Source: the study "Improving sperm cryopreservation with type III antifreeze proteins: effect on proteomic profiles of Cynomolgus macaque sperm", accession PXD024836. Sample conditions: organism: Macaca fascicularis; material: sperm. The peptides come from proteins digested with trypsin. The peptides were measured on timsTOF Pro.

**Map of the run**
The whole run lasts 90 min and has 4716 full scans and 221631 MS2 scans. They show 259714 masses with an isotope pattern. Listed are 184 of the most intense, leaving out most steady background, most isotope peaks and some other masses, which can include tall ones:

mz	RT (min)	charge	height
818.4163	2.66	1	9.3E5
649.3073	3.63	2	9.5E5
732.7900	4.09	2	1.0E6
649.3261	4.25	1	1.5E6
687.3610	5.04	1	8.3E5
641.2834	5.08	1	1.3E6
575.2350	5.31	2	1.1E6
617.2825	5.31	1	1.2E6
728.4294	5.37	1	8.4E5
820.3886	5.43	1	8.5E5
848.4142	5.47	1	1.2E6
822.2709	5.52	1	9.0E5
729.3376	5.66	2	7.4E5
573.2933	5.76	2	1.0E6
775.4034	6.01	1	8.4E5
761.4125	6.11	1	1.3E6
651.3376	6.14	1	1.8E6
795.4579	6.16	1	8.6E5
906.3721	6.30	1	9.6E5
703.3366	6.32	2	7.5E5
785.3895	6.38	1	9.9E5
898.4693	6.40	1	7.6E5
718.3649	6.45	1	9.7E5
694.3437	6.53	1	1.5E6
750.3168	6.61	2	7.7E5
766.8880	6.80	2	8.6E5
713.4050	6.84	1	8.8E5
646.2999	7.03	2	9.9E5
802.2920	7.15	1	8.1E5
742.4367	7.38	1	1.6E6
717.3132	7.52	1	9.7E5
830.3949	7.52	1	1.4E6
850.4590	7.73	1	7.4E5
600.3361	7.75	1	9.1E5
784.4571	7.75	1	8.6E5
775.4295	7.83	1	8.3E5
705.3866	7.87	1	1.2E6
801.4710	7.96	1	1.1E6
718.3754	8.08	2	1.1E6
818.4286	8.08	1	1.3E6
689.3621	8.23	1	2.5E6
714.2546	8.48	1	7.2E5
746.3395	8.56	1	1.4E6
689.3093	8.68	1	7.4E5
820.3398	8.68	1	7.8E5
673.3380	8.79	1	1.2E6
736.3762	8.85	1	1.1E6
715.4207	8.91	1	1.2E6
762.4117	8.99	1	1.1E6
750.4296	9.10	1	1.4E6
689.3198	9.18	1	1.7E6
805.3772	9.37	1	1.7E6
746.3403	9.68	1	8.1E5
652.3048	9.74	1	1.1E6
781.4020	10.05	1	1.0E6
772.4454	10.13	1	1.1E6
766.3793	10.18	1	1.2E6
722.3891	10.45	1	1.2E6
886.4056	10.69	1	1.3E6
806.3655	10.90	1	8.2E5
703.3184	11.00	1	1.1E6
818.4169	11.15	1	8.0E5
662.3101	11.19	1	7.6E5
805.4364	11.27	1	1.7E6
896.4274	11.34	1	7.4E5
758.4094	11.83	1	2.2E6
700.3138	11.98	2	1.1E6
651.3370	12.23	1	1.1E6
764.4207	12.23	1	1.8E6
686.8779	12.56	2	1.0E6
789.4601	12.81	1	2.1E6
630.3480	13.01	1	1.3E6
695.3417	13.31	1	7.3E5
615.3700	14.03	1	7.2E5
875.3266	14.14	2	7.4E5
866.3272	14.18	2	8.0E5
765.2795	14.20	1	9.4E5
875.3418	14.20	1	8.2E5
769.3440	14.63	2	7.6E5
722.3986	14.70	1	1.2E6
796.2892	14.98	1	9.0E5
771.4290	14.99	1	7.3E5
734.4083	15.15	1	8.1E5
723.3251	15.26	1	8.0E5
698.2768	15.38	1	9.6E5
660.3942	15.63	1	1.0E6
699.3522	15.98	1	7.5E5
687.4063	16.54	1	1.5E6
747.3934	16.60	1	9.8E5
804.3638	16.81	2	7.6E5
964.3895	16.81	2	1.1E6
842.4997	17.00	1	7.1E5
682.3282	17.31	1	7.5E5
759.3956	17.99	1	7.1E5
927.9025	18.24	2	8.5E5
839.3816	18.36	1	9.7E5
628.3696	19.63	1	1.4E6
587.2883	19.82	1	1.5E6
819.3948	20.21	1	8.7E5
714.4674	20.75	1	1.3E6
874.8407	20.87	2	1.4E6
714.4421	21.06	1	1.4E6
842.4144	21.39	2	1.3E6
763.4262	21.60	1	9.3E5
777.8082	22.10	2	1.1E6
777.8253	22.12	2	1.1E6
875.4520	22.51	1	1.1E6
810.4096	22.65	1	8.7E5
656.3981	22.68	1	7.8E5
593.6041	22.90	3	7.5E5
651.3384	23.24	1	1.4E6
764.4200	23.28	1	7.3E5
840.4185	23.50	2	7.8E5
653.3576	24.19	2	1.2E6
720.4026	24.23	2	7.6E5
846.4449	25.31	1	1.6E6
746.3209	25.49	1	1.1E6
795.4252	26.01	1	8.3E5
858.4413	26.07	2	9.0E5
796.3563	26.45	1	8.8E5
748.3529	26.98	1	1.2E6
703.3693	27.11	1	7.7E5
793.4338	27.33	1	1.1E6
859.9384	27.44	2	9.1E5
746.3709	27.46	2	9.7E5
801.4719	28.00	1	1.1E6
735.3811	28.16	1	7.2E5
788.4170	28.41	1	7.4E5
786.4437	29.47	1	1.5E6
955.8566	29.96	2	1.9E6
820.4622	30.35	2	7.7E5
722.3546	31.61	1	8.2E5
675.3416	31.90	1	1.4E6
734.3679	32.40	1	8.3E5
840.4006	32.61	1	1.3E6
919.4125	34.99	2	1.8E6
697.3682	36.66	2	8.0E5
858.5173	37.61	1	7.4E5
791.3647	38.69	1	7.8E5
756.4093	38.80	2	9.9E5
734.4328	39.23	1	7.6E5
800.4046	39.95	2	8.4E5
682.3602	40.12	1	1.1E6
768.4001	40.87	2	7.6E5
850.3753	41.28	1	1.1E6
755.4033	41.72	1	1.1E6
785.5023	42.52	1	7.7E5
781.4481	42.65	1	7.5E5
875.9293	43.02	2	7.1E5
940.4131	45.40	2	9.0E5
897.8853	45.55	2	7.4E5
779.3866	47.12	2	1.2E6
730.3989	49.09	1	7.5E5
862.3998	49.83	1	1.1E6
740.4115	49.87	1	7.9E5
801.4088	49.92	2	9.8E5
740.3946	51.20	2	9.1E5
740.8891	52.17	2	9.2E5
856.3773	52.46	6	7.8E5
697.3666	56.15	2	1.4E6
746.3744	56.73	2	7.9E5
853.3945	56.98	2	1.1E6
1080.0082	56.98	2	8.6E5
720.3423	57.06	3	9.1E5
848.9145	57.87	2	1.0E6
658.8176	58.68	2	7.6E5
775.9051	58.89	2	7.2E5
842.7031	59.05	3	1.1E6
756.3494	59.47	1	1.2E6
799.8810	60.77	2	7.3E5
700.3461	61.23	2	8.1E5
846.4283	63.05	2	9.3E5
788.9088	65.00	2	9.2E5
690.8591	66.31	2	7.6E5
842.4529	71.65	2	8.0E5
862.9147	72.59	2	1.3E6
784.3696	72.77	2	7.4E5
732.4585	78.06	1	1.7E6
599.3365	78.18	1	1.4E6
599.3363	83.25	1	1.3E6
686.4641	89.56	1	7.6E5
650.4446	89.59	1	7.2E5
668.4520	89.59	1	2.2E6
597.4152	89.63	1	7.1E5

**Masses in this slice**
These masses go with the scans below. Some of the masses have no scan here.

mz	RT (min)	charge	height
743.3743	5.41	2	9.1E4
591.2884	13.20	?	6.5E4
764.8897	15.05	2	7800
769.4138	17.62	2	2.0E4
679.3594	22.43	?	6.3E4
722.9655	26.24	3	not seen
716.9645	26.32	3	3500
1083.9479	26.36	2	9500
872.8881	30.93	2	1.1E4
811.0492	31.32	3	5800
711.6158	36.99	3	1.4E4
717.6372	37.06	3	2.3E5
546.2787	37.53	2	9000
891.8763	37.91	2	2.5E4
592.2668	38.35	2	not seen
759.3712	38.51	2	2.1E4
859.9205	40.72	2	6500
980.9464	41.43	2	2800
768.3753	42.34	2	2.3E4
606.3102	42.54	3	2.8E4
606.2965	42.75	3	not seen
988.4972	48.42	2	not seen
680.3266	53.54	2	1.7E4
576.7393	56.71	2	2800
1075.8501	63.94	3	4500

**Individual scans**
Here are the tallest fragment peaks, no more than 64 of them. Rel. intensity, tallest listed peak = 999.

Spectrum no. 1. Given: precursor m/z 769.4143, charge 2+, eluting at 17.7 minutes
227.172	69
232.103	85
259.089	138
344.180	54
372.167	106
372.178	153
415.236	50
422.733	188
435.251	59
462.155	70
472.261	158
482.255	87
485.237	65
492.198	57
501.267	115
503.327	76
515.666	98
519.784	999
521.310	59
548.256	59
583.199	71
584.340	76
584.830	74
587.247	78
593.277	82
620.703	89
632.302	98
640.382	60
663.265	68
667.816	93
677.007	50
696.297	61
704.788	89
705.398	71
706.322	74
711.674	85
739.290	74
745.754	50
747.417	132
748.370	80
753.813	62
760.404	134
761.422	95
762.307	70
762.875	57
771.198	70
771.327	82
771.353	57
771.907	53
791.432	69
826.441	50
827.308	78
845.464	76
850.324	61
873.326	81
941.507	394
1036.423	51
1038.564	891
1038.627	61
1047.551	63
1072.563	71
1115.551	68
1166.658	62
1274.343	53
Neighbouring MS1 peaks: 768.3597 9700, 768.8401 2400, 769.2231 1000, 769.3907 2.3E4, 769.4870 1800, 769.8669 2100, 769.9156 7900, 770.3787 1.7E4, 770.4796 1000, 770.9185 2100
Sequence: EEIKPPPPPSPPPR - 99%
Interpreted peaks:
b2: 259.089
a3: 344.180
b3: 372.178
y8++: 422.733
b4-H2O: 482.255
y10++: 519.784
y12++: 640.382
y7: 747.417
prec-H2O++: 760.404
b7: 791.432
y8-H2O: 826.441
y9: 941.507
y10: 1038.564
b10: 1072.563
y11: 1166.658

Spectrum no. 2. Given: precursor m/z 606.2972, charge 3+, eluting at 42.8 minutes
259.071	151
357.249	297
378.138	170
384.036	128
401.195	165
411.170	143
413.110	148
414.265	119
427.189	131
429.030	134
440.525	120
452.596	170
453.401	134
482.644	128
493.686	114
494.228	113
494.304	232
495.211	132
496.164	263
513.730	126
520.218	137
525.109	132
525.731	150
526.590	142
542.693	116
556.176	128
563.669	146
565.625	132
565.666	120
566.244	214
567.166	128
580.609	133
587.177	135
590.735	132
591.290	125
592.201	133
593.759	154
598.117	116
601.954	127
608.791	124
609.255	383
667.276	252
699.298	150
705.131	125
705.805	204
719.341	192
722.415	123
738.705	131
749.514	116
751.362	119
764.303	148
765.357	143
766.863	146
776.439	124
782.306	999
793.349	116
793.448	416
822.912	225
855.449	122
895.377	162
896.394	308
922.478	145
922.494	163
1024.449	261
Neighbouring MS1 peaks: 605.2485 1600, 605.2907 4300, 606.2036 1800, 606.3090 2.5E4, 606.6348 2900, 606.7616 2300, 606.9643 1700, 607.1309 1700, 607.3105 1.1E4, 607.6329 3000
Sequence: (+42.01)-MLDHQDLEAEVHPLK - 99%
Interpreted peaks:
y3: 357.249
int LDHQ: 494.228
y4: 494.304
b5: 667.276
y6: 722.415
b6-H2O: 764.303
y7-NH3: 776.439
b6: 782.306
y7: 793.448
b7: 895.377
y8: 922.494
b8: 1024.449

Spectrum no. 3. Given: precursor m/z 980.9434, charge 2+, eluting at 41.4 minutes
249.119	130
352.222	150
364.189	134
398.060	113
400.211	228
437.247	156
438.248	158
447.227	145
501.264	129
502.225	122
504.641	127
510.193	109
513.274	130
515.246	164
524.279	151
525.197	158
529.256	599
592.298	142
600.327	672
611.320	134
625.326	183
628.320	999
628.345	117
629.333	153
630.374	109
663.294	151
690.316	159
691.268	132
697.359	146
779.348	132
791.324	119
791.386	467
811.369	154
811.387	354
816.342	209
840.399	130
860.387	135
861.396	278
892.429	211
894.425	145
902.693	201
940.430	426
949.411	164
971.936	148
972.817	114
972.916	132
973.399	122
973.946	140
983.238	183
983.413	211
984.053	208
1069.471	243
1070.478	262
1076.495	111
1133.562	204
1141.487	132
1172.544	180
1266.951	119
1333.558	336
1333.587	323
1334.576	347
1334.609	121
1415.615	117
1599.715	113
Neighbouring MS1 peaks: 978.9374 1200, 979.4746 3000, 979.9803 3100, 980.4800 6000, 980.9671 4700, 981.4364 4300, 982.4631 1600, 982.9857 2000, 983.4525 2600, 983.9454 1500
Sequence: GAISAEVYTEEDATSYVR - 99%
Interpreted peaks:
b5: 400.211
y3: 437.247
a6: 501.264
y4: 524.279
b6: 529.256
a7: 600.327
y5: 625.326
b7: 628.320
b8: 791.386
y7: 811.387
y15++: 860.387
b9: 892.429
y8: 940.430
prec-H2O++: 971.936
y9: 1069.471
y9 isotope: 1070.478
y11: 1333.587
y12-NH3: 1415.615

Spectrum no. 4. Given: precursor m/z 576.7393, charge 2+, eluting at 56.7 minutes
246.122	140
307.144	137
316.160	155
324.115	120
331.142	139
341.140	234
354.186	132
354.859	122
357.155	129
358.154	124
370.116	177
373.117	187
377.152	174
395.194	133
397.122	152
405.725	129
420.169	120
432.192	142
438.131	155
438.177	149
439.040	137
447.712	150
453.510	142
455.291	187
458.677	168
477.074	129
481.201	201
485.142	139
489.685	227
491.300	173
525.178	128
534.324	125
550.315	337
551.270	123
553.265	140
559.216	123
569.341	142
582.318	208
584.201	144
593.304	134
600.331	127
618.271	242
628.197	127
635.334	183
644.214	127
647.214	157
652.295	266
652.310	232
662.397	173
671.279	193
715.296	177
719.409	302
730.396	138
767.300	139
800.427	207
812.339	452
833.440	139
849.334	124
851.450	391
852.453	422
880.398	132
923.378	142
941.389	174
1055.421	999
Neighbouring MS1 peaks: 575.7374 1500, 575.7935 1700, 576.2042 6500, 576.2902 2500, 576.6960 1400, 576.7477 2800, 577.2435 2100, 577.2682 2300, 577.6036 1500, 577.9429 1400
Sequence: PNEC(+57.02)TLC(+57.02)MK - 99%
Interpreted peaks:
b3-NH3: 324.115
b3: 341.140
y3-H2O: 420.169
y3: 438.177
y4: 551.270
b5-H2O: 584.201
y5: 652.310
b6: 715.296
y6: 812.339
y7-H2O: 923.378
y7: 941.389
y8: 1055.421

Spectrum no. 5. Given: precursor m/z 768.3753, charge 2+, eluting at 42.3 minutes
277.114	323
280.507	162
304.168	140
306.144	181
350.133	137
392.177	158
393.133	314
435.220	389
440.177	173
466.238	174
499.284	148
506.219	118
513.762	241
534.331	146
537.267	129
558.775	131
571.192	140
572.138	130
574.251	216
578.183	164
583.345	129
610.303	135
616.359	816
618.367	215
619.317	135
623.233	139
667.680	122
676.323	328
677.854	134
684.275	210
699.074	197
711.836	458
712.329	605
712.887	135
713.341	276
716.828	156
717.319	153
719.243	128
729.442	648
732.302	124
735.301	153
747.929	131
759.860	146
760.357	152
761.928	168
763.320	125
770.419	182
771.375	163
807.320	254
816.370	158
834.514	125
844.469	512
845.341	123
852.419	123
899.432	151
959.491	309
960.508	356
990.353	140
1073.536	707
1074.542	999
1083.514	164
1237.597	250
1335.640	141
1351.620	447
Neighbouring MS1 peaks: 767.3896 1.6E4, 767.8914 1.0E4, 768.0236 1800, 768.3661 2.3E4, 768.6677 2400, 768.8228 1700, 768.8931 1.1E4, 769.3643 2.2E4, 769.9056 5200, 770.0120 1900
Sequence: LAN(+0.98)YNDDLAEAVVK - 95%
Interpreted peaks:
int AN(+0.98)Y: 350.133
y10++: 537.267
y6: 616.359
y12++: 676.323
y13++: 711.836
y7: 729.442
prec-NH3++: 759.860
prec-NH3++ isotope: 760.357
y8: 844.469
y9: 959.491
y10: 1073.536
y12: 1351.620

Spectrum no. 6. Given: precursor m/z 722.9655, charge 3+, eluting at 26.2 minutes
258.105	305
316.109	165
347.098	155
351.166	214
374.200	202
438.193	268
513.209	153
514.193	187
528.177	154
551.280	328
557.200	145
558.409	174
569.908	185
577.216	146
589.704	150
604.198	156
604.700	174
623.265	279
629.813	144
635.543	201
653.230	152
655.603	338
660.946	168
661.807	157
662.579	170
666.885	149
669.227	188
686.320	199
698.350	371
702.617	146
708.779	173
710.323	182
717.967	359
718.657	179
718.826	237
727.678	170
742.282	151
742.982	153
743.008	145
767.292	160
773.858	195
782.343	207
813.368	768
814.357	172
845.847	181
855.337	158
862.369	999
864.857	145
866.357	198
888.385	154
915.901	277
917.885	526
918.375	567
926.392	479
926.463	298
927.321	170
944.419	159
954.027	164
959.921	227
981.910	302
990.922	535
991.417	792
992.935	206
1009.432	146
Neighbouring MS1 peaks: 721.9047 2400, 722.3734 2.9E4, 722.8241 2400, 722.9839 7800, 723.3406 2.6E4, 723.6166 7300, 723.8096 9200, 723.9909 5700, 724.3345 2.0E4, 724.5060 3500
Sequence: GEEQC(+57.02)QDHQELDFISGM(+15.99)K - 99%
Interpreted peaks:
b3: 316.109
y3: 351.166
y4-CH4SO: 374.200
y4: 438.193
y5: 551.280
b5: 604.198
y16+++: 660.946
y6: 698.350
y13-NH3++: 773.858
y13++: 782.343
y7: 813.368
y14++: 862.369
y15-NH3++: 917.885
y15++: 926.392
y8: 926.463
y16-H2O++: 981.910
y16++: 990.922
y16++ isotope: 991.417

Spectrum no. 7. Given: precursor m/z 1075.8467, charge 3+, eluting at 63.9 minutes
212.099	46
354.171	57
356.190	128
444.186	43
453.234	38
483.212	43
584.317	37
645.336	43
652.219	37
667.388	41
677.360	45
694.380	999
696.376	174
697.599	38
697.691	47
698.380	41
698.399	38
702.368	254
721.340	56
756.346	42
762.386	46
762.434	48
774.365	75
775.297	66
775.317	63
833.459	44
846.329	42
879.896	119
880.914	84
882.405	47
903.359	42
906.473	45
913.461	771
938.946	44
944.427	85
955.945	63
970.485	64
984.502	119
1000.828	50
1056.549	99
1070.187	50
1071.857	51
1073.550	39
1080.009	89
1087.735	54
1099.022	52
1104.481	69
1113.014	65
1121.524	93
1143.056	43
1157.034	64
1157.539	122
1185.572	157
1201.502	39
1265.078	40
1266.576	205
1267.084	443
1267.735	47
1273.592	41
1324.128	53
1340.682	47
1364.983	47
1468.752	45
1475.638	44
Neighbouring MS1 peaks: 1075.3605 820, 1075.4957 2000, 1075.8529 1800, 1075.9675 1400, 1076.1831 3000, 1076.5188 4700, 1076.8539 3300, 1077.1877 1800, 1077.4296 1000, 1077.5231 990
Sequence: GGIQPQIPGGYALSQPVSC(+57.02)MEAAPNPTESLR - 60%
Interpreted peaks:
int PN: 212.099
int QPQ: 354.171
b4: 356.190
int PVSC(+57.02): 444.186
b5: 453.234
b7-NH3: 677.360
b7: 694.380
y6: 702.368
y16++: 879.896
y8: 913.461
y9: 984.502
prec-NH3+++: 1070.187
y24++: 1266.576
y24++ isotope: 1267.084
y13: 1475.638

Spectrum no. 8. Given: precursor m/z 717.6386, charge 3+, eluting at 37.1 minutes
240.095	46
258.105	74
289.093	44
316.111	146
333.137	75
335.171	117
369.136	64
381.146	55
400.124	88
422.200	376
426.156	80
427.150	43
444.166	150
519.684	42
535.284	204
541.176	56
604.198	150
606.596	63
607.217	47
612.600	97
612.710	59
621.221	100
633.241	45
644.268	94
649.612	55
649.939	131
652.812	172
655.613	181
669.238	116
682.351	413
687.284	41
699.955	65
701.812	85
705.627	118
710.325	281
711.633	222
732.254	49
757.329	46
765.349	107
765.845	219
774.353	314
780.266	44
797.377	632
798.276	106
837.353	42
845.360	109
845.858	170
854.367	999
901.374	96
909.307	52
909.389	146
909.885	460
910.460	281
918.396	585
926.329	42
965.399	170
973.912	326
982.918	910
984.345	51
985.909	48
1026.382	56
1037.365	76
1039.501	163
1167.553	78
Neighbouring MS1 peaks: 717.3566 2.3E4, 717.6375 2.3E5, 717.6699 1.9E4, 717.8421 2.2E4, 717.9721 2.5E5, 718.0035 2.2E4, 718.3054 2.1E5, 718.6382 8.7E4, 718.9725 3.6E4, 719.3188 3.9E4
Against scan 6, the neutral mass is about 15.98 Da lighter. Shared peaks include scan 6's b3 and b5. Shifted by that mass, divided by the ion's charge: that scan's y7 to 797.377, y13++ to 774.353, y14++ to 854.367, y15++ to 918.396, y16++ to 982.918.
Sequence: GEEQC(+57.02)QDHQELDFISGMK - 99%
Interpreted peaks:
int EQ-H2O: 240.095
int EQ: 258.105
int QC(+57.02): 289.093
b3: 316.111
y3: 335.171
int QDH: 381.146
y4: 422.200
b4-H2O: 426.156
b4: 444.166
y5: 535.284
int C(+57.02)QDH: 541.176
b5: 604.198
y15+++: 612.600
b10-NH3++: 612.710
b10++: 621.221
y11++: 652.812
y16+++: 655.613
y6: 682.351
y12-NH3++: 701.812
y12++: 710.325
prec-H2O+++: 711.633
b6: 732.254
y13-H2O++: 765.349
y13-NH3++: 765.845
y13++: 774.353
y7: 797.377
y14-H2O++: 845.360
y14-NH3++: 845.858
y14++: 854.367
y15-H2O++: 909.389
y15-NH3++: 909.885
y8: 910.460
y15++: 918.396
y16-H2O++: 973.912
y16++: 982.918
b8: 984.345
y9: 1039.501
y10: 1167.553

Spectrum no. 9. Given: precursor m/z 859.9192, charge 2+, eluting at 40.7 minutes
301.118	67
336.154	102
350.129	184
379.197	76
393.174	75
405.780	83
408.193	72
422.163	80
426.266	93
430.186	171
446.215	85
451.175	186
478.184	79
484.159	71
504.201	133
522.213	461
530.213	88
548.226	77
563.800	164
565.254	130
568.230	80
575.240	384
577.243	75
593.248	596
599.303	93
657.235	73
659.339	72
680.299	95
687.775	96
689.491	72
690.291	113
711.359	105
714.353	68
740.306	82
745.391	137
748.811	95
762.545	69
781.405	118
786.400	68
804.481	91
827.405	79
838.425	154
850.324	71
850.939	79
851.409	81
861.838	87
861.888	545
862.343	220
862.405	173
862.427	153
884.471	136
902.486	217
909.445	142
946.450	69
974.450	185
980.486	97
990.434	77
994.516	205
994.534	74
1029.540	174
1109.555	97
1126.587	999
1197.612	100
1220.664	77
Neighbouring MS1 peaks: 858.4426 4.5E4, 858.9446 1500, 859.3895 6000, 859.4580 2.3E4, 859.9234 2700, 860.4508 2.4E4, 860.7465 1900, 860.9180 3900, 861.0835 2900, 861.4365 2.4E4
Sequence: TAYDAAPQGVNNWLAK - 90%
Interpreted peaks:
b3: 336.154
int AYD: 350.129
b4: 451.175
b5-H2O: 504.201
b5: 522.213
y10++: 563.800
a6: 565.254
b6-H2O: 575.240
b6: 593.248
b7: 690.291
y6: 745.391
prec-NH3++: 851.409
y8-NH3: 884.471
a10: 946.450
b10: 974.450
y9: 1029.540
y10-NH3: 1109.555
y10: 1126.587
y11: 1197.612

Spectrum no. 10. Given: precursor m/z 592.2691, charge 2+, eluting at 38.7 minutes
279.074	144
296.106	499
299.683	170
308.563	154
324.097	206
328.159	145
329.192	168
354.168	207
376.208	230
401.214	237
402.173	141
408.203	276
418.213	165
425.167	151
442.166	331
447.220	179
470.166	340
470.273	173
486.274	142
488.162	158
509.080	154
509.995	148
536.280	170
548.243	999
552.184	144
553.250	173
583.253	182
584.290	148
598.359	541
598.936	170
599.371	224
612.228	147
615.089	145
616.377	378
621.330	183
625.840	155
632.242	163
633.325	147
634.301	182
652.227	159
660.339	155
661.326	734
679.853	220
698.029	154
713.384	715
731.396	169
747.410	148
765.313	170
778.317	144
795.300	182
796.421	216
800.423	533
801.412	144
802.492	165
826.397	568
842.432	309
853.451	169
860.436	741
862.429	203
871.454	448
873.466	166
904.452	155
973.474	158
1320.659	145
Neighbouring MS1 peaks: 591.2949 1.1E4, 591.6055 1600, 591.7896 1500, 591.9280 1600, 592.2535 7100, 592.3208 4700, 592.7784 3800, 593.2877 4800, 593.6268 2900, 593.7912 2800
Sequence: C(+57.02)YEDGWLIK - 45%
Interpreted peaks:
a2: 296.106
b2: 324.097
y5: 616.377
y6-H2O: 713.384
y6: 731.396
y7-H2O: 842.432
y7: 860.436

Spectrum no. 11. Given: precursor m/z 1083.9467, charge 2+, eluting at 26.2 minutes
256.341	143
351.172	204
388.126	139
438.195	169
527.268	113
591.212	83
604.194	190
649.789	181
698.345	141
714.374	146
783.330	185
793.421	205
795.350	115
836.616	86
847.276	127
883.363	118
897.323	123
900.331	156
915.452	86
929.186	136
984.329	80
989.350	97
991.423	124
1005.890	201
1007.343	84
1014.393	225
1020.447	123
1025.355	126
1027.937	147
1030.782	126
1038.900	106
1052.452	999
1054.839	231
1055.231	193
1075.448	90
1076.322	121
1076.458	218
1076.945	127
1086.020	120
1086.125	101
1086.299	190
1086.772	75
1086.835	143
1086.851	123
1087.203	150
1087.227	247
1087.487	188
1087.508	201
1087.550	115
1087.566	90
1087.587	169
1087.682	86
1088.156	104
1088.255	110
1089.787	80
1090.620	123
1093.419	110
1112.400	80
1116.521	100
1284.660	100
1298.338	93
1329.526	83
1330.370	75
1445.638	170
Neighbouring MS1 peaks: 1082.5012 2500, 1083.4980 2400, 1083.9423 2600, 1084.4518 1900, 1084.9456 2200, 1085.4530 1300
The same neutral mass as scan 6, in a different charge state and at about the same time. The peaks in common include that scan's b5, y4 and y6.
Sequence: GEEQC(+57.02)QDHQELDFISGM(+15.99)K - 90%
Interpreted peaks:
y4: 438.195
b5: 604.194
y6: 698.345
b7: 847.276
b8: 984.329
b9: 1112.400

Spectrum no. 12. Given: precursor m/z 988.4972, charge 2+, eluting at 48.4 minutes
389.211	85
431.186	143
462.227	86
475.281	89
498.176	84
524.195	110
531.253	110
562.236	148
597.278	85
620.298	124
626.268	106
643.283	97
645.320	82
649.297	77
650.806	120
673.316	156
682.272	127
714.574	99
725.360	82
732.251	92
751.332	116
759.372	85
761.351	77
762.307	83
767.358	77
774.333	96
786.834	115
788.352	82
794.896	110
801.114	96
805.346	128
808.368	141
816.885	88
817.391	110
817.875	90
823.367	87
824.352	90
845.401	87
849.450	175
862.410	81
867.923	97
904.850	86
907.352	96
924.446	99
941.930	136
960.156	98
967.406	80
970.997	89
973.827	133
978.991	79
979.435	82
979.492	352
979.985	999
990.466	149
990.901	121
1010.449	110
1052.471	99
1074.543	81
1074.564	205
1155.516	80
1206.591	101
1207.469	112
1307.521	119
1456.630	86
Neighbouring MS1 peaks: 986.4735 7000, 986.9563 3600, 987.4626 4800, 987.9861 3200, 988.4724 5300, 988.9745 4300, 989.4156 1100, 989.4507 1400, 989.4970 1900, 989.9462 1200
Sequence: QIFAPDVPQMHVIDHTK - 25%; else RPSDLRQHERTHSAER selected as M+1 - 10%
Another sequence also explains some of the peaks.
Interpreted peaks for the leading candidate:
b3: 389.211
y7: 849.450
y15++: 867.923
prec-H2O++: 979.492
prec-NH3++: 979.985

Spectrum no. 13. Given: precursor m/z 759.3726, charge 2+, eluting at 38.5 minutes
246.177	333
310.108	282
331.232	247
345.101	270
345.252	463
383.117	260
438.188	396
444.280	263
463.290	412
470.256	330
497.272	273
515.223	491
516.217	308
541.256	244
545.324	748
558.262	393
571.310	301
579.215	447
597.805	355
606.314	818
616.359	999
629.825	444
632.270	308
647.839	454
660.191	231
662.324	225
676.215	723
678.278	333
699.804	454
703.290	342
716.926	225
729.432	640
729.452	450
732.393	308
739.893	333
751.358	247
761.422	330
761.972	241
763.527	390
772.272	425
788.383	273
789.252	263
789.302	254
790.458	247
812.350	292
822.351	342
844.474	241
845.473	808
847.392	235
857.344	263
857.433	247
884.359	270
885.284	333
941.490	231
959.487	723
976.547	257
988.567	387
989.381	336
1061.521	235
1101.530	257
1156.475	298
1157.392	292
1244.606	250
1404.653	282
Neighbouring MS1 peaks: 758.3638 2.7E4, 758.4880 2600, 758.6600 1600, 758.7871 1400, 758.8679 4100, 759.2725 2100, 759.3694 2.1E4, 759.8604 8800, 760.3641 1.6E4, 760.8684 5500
Sequence: LAN(-17.03)YNDDLAEAVVK - 40%; else LANYN(-17.03)DDLAEAVVK - 35%
These differ only in where the modification sits.
Interpreted peaks for the leading candidate:
y2: 246.177
int NDD: 345.101
y3: 345.252
y5: 545.324
y6: 616.359
y7: 729.452
b7-NH3: 772.272
b7: 789.302
y8: 844.474
b8-H2O: 884.359
y9-H2O: 941.490
y9: 959.487
b11-NH3: 1156.475
y13: 1404.653

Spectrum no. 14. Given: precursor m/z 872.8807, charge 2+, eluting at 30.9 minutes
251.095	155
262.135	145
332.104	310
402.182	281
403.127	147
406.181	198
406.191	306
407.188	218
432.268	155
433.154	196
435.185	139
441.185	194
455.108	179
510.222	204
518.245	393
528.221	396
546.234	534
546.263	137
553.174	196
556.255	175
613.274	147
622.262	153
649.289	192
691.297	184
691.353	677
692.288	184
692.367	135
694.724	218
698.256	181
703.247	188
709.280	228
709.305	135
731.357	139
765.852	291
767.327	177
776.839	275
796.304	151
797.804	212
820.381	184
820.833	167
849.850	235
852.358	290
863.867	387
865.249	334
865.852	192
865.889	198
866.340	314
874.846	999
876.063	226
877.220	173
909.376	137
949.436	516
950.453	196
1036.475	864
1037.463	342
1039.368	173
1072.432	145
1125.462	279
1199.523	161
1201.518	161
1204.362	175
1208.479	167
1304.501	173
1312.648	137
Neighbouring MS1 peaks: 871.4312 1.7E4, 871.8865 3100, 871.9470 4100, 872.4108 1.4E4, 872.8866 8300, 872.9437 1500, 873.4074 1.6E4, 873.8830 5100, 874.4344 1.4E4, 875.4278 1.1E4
Sequence: SEDTLYSEEATLDSGK - 99%
Interpreted peaks:
b3: 332.104
y8-NH3++: 402.182
y4: 406.191
b4: 433.154
y10-NH3++: 510.222
a5: 518.245
b5-H2O: 528.221
b5: 546.234
b6-H2O: 691.297
y7: 691.353
b6: 709.305
y15-H2O++: 820.381
prec-H2O++: 863.867
y9: 949.436
y10: 1036.475
b10: 1125.462
y11: 1199.523
b11-H2O: 1208.479
y12: 1312.648

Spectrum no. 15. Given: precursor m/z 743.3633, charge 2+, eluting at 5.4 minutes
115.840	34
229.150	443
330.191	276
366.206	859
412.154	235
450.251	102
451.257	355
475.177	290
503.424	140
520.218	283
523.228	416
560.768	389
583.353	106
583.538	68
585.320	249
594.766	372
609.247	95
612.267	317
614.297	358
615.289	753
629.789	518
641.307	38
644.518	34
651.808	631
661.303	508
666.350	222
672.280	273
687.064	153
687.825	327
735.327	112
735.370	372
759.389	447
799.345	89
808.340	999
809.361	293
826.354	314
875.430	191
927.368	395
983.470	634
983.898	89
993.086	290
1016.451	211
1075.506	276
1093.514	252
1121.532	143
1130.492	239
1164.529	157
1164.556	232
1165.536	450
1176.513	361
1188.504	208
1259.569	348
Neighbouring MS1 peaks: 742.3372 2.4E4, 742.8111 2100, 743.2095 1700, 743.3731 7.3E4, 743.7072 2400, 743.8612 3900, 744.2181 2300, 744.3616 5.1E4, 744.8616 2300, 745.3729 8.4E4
Sequence: ALHQYNQQHHPL - 85%
Interpreted peaks:
b4: 450.251
b9++: 560.768
y6: 759.389
b8: 983.470
y9: 1164.556

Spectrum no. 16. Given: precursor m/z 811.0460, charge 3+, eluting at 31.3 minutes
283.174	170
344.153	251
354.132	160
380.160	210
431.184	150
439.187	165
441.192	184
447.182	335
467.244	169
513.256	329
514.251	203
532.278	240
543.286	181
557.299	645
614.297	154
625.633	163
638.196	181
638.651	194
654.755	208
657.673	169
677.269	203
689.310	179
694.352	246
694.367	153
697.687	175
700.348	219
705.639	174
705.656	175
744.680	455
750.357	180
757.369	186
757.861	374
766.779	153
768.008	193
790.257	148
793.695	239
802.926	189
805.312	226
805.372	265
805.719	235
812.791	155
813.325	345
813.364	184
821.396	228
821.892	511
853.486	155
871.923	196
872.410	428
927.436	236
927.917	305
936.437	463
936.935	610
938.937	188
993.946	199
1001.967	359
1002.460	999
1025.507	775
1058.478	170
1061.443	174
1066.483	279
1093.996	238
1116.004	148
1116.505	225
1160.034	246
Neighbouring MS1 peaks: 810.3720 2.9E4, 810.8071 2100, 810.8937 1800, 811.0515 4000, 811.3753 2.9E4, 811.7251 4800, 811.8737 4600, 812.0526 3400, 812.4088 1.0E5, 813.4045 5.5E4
Sequence: LSVEMETQNATTTPAYHPVDAR - 99%
Interpreted peaks:
y3-NH3: 344.153
y9++: 513.256
y5: 557.299
y11++: 614.297
b6: 689.310
y6: 694.367
y13++: 700.348
y14++: 757.369
prec-NH3+++: 805.372
y15++: 821.396
y16++: 871.923
y17-H2O++: 927.436
y17-NH3++: 927.917
y17++: 936.437
y17++ isotope: 936.935
y18++: 1001.967
y9: 1025.507
y19++: 1066.483
y20++: 1116.004
y20++ isotope: 1116.505

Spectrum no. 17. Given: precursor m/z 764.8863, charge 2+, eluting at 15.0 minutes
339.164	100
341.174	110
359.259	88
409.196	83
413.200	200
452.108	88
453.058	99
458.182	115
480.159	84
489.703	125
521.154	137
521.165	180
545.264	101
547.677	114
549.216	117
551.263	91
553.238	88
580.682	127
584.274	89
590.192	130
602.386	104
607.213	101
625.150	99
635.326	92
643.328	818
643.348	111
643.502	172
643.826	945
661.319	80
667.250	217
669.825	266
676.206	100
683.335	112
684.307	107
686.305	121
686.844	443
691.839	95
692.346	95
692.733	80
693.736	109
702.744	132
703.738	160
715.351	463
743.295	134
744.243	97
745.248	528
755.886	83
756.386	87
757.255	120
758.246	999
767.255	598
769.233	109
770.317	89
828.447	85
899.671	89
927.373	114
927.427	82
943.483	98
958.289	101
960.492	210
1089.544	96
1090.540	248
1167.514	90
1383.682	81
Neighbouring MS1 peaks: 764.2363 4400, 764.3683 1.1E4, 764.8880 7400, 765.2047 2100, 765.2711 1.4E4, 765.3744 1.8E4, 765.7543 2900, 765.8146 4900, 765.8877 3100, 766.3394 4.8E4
Sequence: VGSPVEDNEKDLVK - 99%
Interpreted peaks:
b4: 341.174
y3: 359.259
int SPVE: 413.200
int VEDN: 458.182
y9++: 545.264
y5: 602.386
y11++: 643.328
y11++ isotope: 643.826
b13-NH3++: 683.335
b7: 684.307
y12++: 686.844
b13++: 691.839
b13++ isotope: 692.346
y13++: 715.351
prec-H2O++: 755.886
prec-NH3++: 756.386
y7-NH3: 828.447
y8-NH3: 943.483
y8: 960.492
y9: 1089.544

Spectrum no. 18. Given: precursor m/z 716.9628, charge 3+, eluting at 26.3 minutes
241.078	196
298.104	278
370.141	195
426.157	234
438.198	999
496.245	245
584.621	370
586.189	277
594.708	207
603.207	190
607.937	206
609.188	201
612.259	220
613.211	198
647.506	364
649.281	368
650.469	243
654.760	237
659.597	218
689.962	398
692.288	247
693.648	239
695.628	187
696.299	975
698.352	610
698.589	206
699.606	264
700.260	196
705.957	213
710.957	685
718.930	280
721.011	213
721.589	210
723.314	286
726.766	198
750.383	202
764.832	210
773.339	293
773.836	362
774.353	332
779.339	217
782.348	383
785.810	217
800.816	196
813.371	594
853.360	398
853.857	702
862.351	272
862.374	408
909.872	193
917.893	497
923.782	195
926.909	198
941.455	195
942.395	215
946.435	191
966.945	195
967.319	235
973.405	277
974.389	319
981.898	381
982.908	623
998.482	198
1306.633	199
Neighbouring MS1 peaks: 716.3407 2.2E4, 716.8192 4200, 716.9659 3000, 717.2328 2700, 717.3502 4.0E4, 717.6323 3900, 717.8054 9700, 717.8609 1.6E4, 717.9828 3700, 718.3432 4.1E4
Sequence: GEE(-18.01)QC(+57.02)QDHQELDFISGM(+15.99)K - 30%; else GE(-18.01)EQC(+57.02)QDHQELDFISGM(+15.99)K - 10%
These differ only in where the modification sits.
Interpreted peaks for the leading candidate:
b3: 298.104
b4: 426.157
y4: 438.198
b5: 586.189
b10-H2O++: 603.207
prec-CH4SO+++: 695.628
y6: 698.352
prec-H2O+++: 710.957
y13-H2O++: 773.339
y13-NH3++: 773.836
y13++: 782.348
y7: 813.371
y14-H2O++: 853.360
y14-NH3++: 853.857
y14++: 862.374
y15-NH3++: 917.893
y16-NH3++: 973.405
y16++: 981.898

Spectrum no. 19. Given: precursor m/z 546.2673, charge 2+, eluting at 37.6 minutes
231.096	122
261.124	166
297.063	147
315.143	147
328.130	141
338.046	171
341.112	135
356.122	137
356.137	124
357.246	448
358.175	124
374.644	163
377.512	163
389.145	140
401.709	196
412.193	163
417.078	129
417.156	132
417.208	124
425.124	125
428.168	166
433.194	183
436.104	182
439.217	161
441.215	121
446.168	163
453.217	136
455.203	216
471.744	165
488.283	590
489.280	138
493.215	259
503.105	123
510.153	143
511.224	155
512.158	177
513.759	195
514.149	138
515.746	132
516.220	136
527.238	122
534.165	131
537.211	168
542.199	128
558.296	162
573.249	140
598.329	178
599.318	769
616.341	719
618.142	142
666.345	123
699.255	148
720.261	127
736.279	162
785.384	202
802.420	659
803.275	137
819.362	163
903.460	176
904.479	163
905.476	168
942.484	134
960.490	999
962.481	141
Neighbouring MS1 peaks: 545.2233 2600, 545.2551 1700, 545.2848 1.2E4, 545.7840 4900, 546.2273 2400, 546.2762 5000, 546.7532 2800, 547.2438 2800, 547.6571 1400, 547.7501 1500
Sequence: MGTWQMPLK - 99%
Interpreted peaks:
y3: 357.246
y6++: 401.709
y8-H2O++: 471.744
y4: 488.283
y5-NH3: 599.318
y5: 616.341
y6-NH3: 785.384
y6: 802.420
y7: 903.460
y8-H2O: 942.484
y8: 960.490

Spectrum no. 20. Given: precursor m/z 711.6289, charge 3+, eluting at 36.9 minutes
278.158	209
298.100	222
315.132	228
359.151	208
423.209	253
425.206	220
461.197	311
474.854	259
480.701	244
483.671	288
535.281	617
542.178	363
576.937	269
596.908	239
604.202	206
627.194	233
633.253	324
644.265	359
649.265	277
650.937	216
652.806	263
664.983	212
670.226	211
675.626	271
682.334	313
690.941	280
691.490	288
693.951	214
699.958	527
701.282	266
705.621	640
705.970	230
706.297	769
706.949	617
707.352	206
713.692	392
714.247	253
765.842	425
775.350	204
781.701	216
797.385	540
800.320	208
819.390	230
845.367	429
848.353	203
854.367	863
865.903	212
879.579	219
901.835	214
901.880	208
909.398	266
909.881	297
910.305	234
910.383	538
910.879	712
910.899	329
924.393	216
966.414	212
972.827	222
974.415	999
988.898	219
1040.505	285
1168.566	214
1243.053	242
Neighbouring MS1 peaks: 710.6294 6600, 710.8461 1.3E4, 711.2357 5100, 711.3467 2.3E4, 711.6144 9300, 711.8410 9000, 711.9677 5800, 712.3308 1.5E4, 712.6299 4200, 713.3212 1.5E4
Sequence: GEEQC(+57.02)QD(-18.01)HQELDFISGMK - 35%
Interpreted peaks:
b3-H2O: 298.100
b8++: 483.671
b5: 604.202
prec-NH3+++: 705.970
b6-H2O: 714.247
y7: 797.385
y14++: 845.367
y15++: 909.398

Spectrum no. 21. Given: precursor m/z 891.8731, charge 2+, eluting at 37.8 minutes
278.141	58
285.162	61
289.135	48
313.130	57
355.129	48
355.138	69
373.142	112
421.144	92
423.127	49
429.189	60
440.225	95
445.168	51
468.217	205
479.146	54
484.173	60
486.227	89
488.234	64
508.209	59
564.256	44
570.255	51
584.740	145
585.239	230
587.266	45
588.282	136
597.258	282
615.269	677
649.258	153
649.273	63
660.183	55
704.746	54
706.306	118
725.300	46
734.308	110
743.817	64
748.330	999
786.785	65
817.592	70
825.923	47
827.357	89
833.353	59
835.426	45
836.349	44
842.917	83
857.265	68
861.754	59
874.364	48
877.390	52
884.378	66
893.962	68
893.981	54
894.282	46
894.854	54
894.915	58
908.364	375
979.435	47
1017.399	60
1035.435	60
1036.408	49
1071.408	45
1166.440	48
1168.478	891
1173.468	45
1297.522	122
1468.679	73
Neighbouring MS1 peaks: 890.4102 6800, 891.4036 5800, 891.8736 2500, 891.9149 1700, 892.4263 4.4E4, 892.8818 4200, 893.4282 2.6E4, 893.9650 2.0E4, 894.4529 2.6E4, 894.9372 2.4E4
Sequence: EWGLEPYC(+57.02)PSTC(+57.02)QR - 99%
Interpreted peaks:
b3-H2O: 355.138
b3: 373.142
b4-H2O: 468.217
b4: 486.227
y4: 564.256
y9++: 584.740
b5-H2O: 597.258
b5: 615.269
y10++: 649.273
y12-H2O++: 725.300
y12++: 734.308
y6: 748.330
y13++: 827.357
y7: 908.364
b8-H2O: 1017.399
b8: 1035.435
y8: 1071.408
y9: 1168.478
y10: 1297.522

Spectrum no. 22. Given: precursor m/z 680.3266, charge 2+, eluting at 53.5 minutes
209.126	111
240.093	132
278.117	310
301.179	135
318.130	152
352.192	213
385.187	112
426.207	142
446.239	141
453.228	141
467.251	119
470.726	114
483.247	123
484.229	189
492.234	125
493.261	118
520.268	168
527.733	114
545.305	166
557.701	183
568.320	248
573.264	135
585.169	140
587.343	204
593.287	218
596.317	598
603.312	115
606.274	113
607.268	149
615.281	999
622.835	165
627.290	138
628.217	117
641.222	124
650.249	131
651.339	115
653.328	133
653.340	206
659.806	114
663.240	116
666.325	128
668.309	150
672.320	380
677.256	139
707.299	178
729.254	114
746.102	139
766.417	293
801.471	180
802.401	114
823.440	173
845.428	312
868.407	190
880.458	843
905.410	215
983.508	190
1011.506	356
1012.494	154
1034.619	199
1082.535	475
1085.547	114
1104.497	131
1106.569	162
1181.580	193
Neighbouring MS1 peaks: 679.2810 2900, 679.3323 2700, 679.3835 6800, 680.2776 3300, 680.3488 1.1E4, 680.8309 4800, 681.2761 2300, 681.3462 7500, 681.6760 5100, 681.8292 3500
Sequence: TLHMIGLGGMAVC(+57.02) - 99%
Interpreted peaks:
y2: 278.117
b3: 352.192
b4: 483.247
a5: 568.320
y11++: 573.264
b5: 596.317
b6: 653.340
b7: 766.417
b8: 823.440
b9: 880.458
a10: 983.508
b10: 1011.506
b11: 1082.535

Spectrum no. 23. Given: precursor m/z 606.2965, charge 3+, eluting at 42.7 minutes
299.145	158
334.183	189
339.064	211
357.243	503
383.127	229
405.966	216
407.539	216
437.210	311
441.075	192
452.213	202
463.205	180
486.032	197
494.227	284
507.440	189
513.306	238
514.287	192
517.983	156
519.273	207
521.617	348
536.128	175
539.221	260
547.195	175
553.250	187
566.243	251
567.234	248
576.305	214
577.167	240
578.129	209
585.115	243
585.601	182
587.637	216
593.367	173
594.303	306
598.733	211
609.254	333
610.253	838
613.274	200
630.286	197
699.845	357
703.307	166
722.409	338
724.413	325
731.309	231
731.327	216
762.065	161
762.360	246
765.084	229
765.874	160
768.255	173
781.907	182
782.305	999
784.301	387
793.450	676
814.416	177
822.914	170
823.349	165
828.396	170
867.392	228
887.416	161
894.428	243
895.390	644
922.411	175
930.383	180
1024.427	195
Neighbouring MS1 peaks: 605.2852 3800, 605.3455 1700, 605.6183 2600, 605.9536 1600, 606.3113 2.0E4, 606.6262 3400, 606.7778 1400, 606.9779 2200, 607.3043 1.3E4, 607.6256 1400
The same precursor as scan 2 and at about the same time. Recurring here: scan 2's b6, b7, b8, y3, y6 and y7.
Sequence: (+42.01)-MLDHQDLEAEVHPLK - 99%
Interpreted peaks:
int VHP: 334.183
y3: 357.243
int AEVH: 437.210
int LDHQ: 494.227
b4: 539.221
y5: 593.367
y12-NH3++: 699.845
y6: 722.409
y13++: 765.874
b6: 782.305
y7: 793.450
a7: 867.392
b7: 895.390
b8: 1024.427

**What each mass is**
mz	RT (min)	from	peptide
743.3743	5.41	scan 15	ALHQYNQQHHPL
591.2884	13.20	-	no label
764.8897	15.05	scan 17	VGSPVEDNEKDLVK
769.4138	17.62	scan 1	EEIKPPPPPSPPPR
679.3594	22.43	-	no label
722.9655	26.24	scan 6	GEEQC(+57.02)QDHQELDFISGM(+15.99)K
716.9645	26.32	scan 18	GEE(-18.01)QC(+57.02)QDHQELDFISGM(+15.99)K (only a guess)
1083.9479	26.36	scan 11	GEEQC(+57.02)QDHQELDFISGM(+15.99)K
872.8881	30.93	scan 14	SEDTLYSEEATLDSGK
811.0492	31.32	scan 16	LSVEMETQNATTTPAYHPVDAR
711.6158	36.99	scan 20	GEEQC(+57.02)QD(-18.01)HQELDFISGMK (only a guess)
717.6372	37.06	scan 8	GEEQC(+57.02)QDHQELDFISGMK
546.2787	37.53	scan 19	MGTWQMPLK
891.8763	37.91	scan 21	EWGLEPYC(+57.02)PSTC(+57.02)QR
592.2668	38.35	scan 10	C(+57.02)YEDGWLIK (only a guess)
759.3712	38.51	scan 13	LAN(-17.03)YNDDLAEAVVK (only a guess)
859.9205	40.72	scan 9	TAYDAAPQGVNNWLAK
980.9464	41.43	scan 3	GAISAEVYTEEDATSYVR
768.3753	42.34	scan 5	LAN(+0.98)YNDDLAEAVVK
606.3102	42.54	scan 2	(+42.01)-MLDHQDLEAEVHPLK
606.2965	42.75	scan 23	(+42.01)-MLDHQDLEAEVHPLK
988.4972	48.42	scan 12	QIFAPDVPQMHVIDHTK (only a guess)
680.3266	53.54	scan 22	TLHMIGLGGMAVC(+57.02)
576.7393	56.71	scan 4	PNEC(+57.02)TLC(+57.02)MK
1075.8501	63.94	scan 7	GGIQPQIPGGYALSQPVSC(+57.02)MEAAPNPTESLR (uncertain)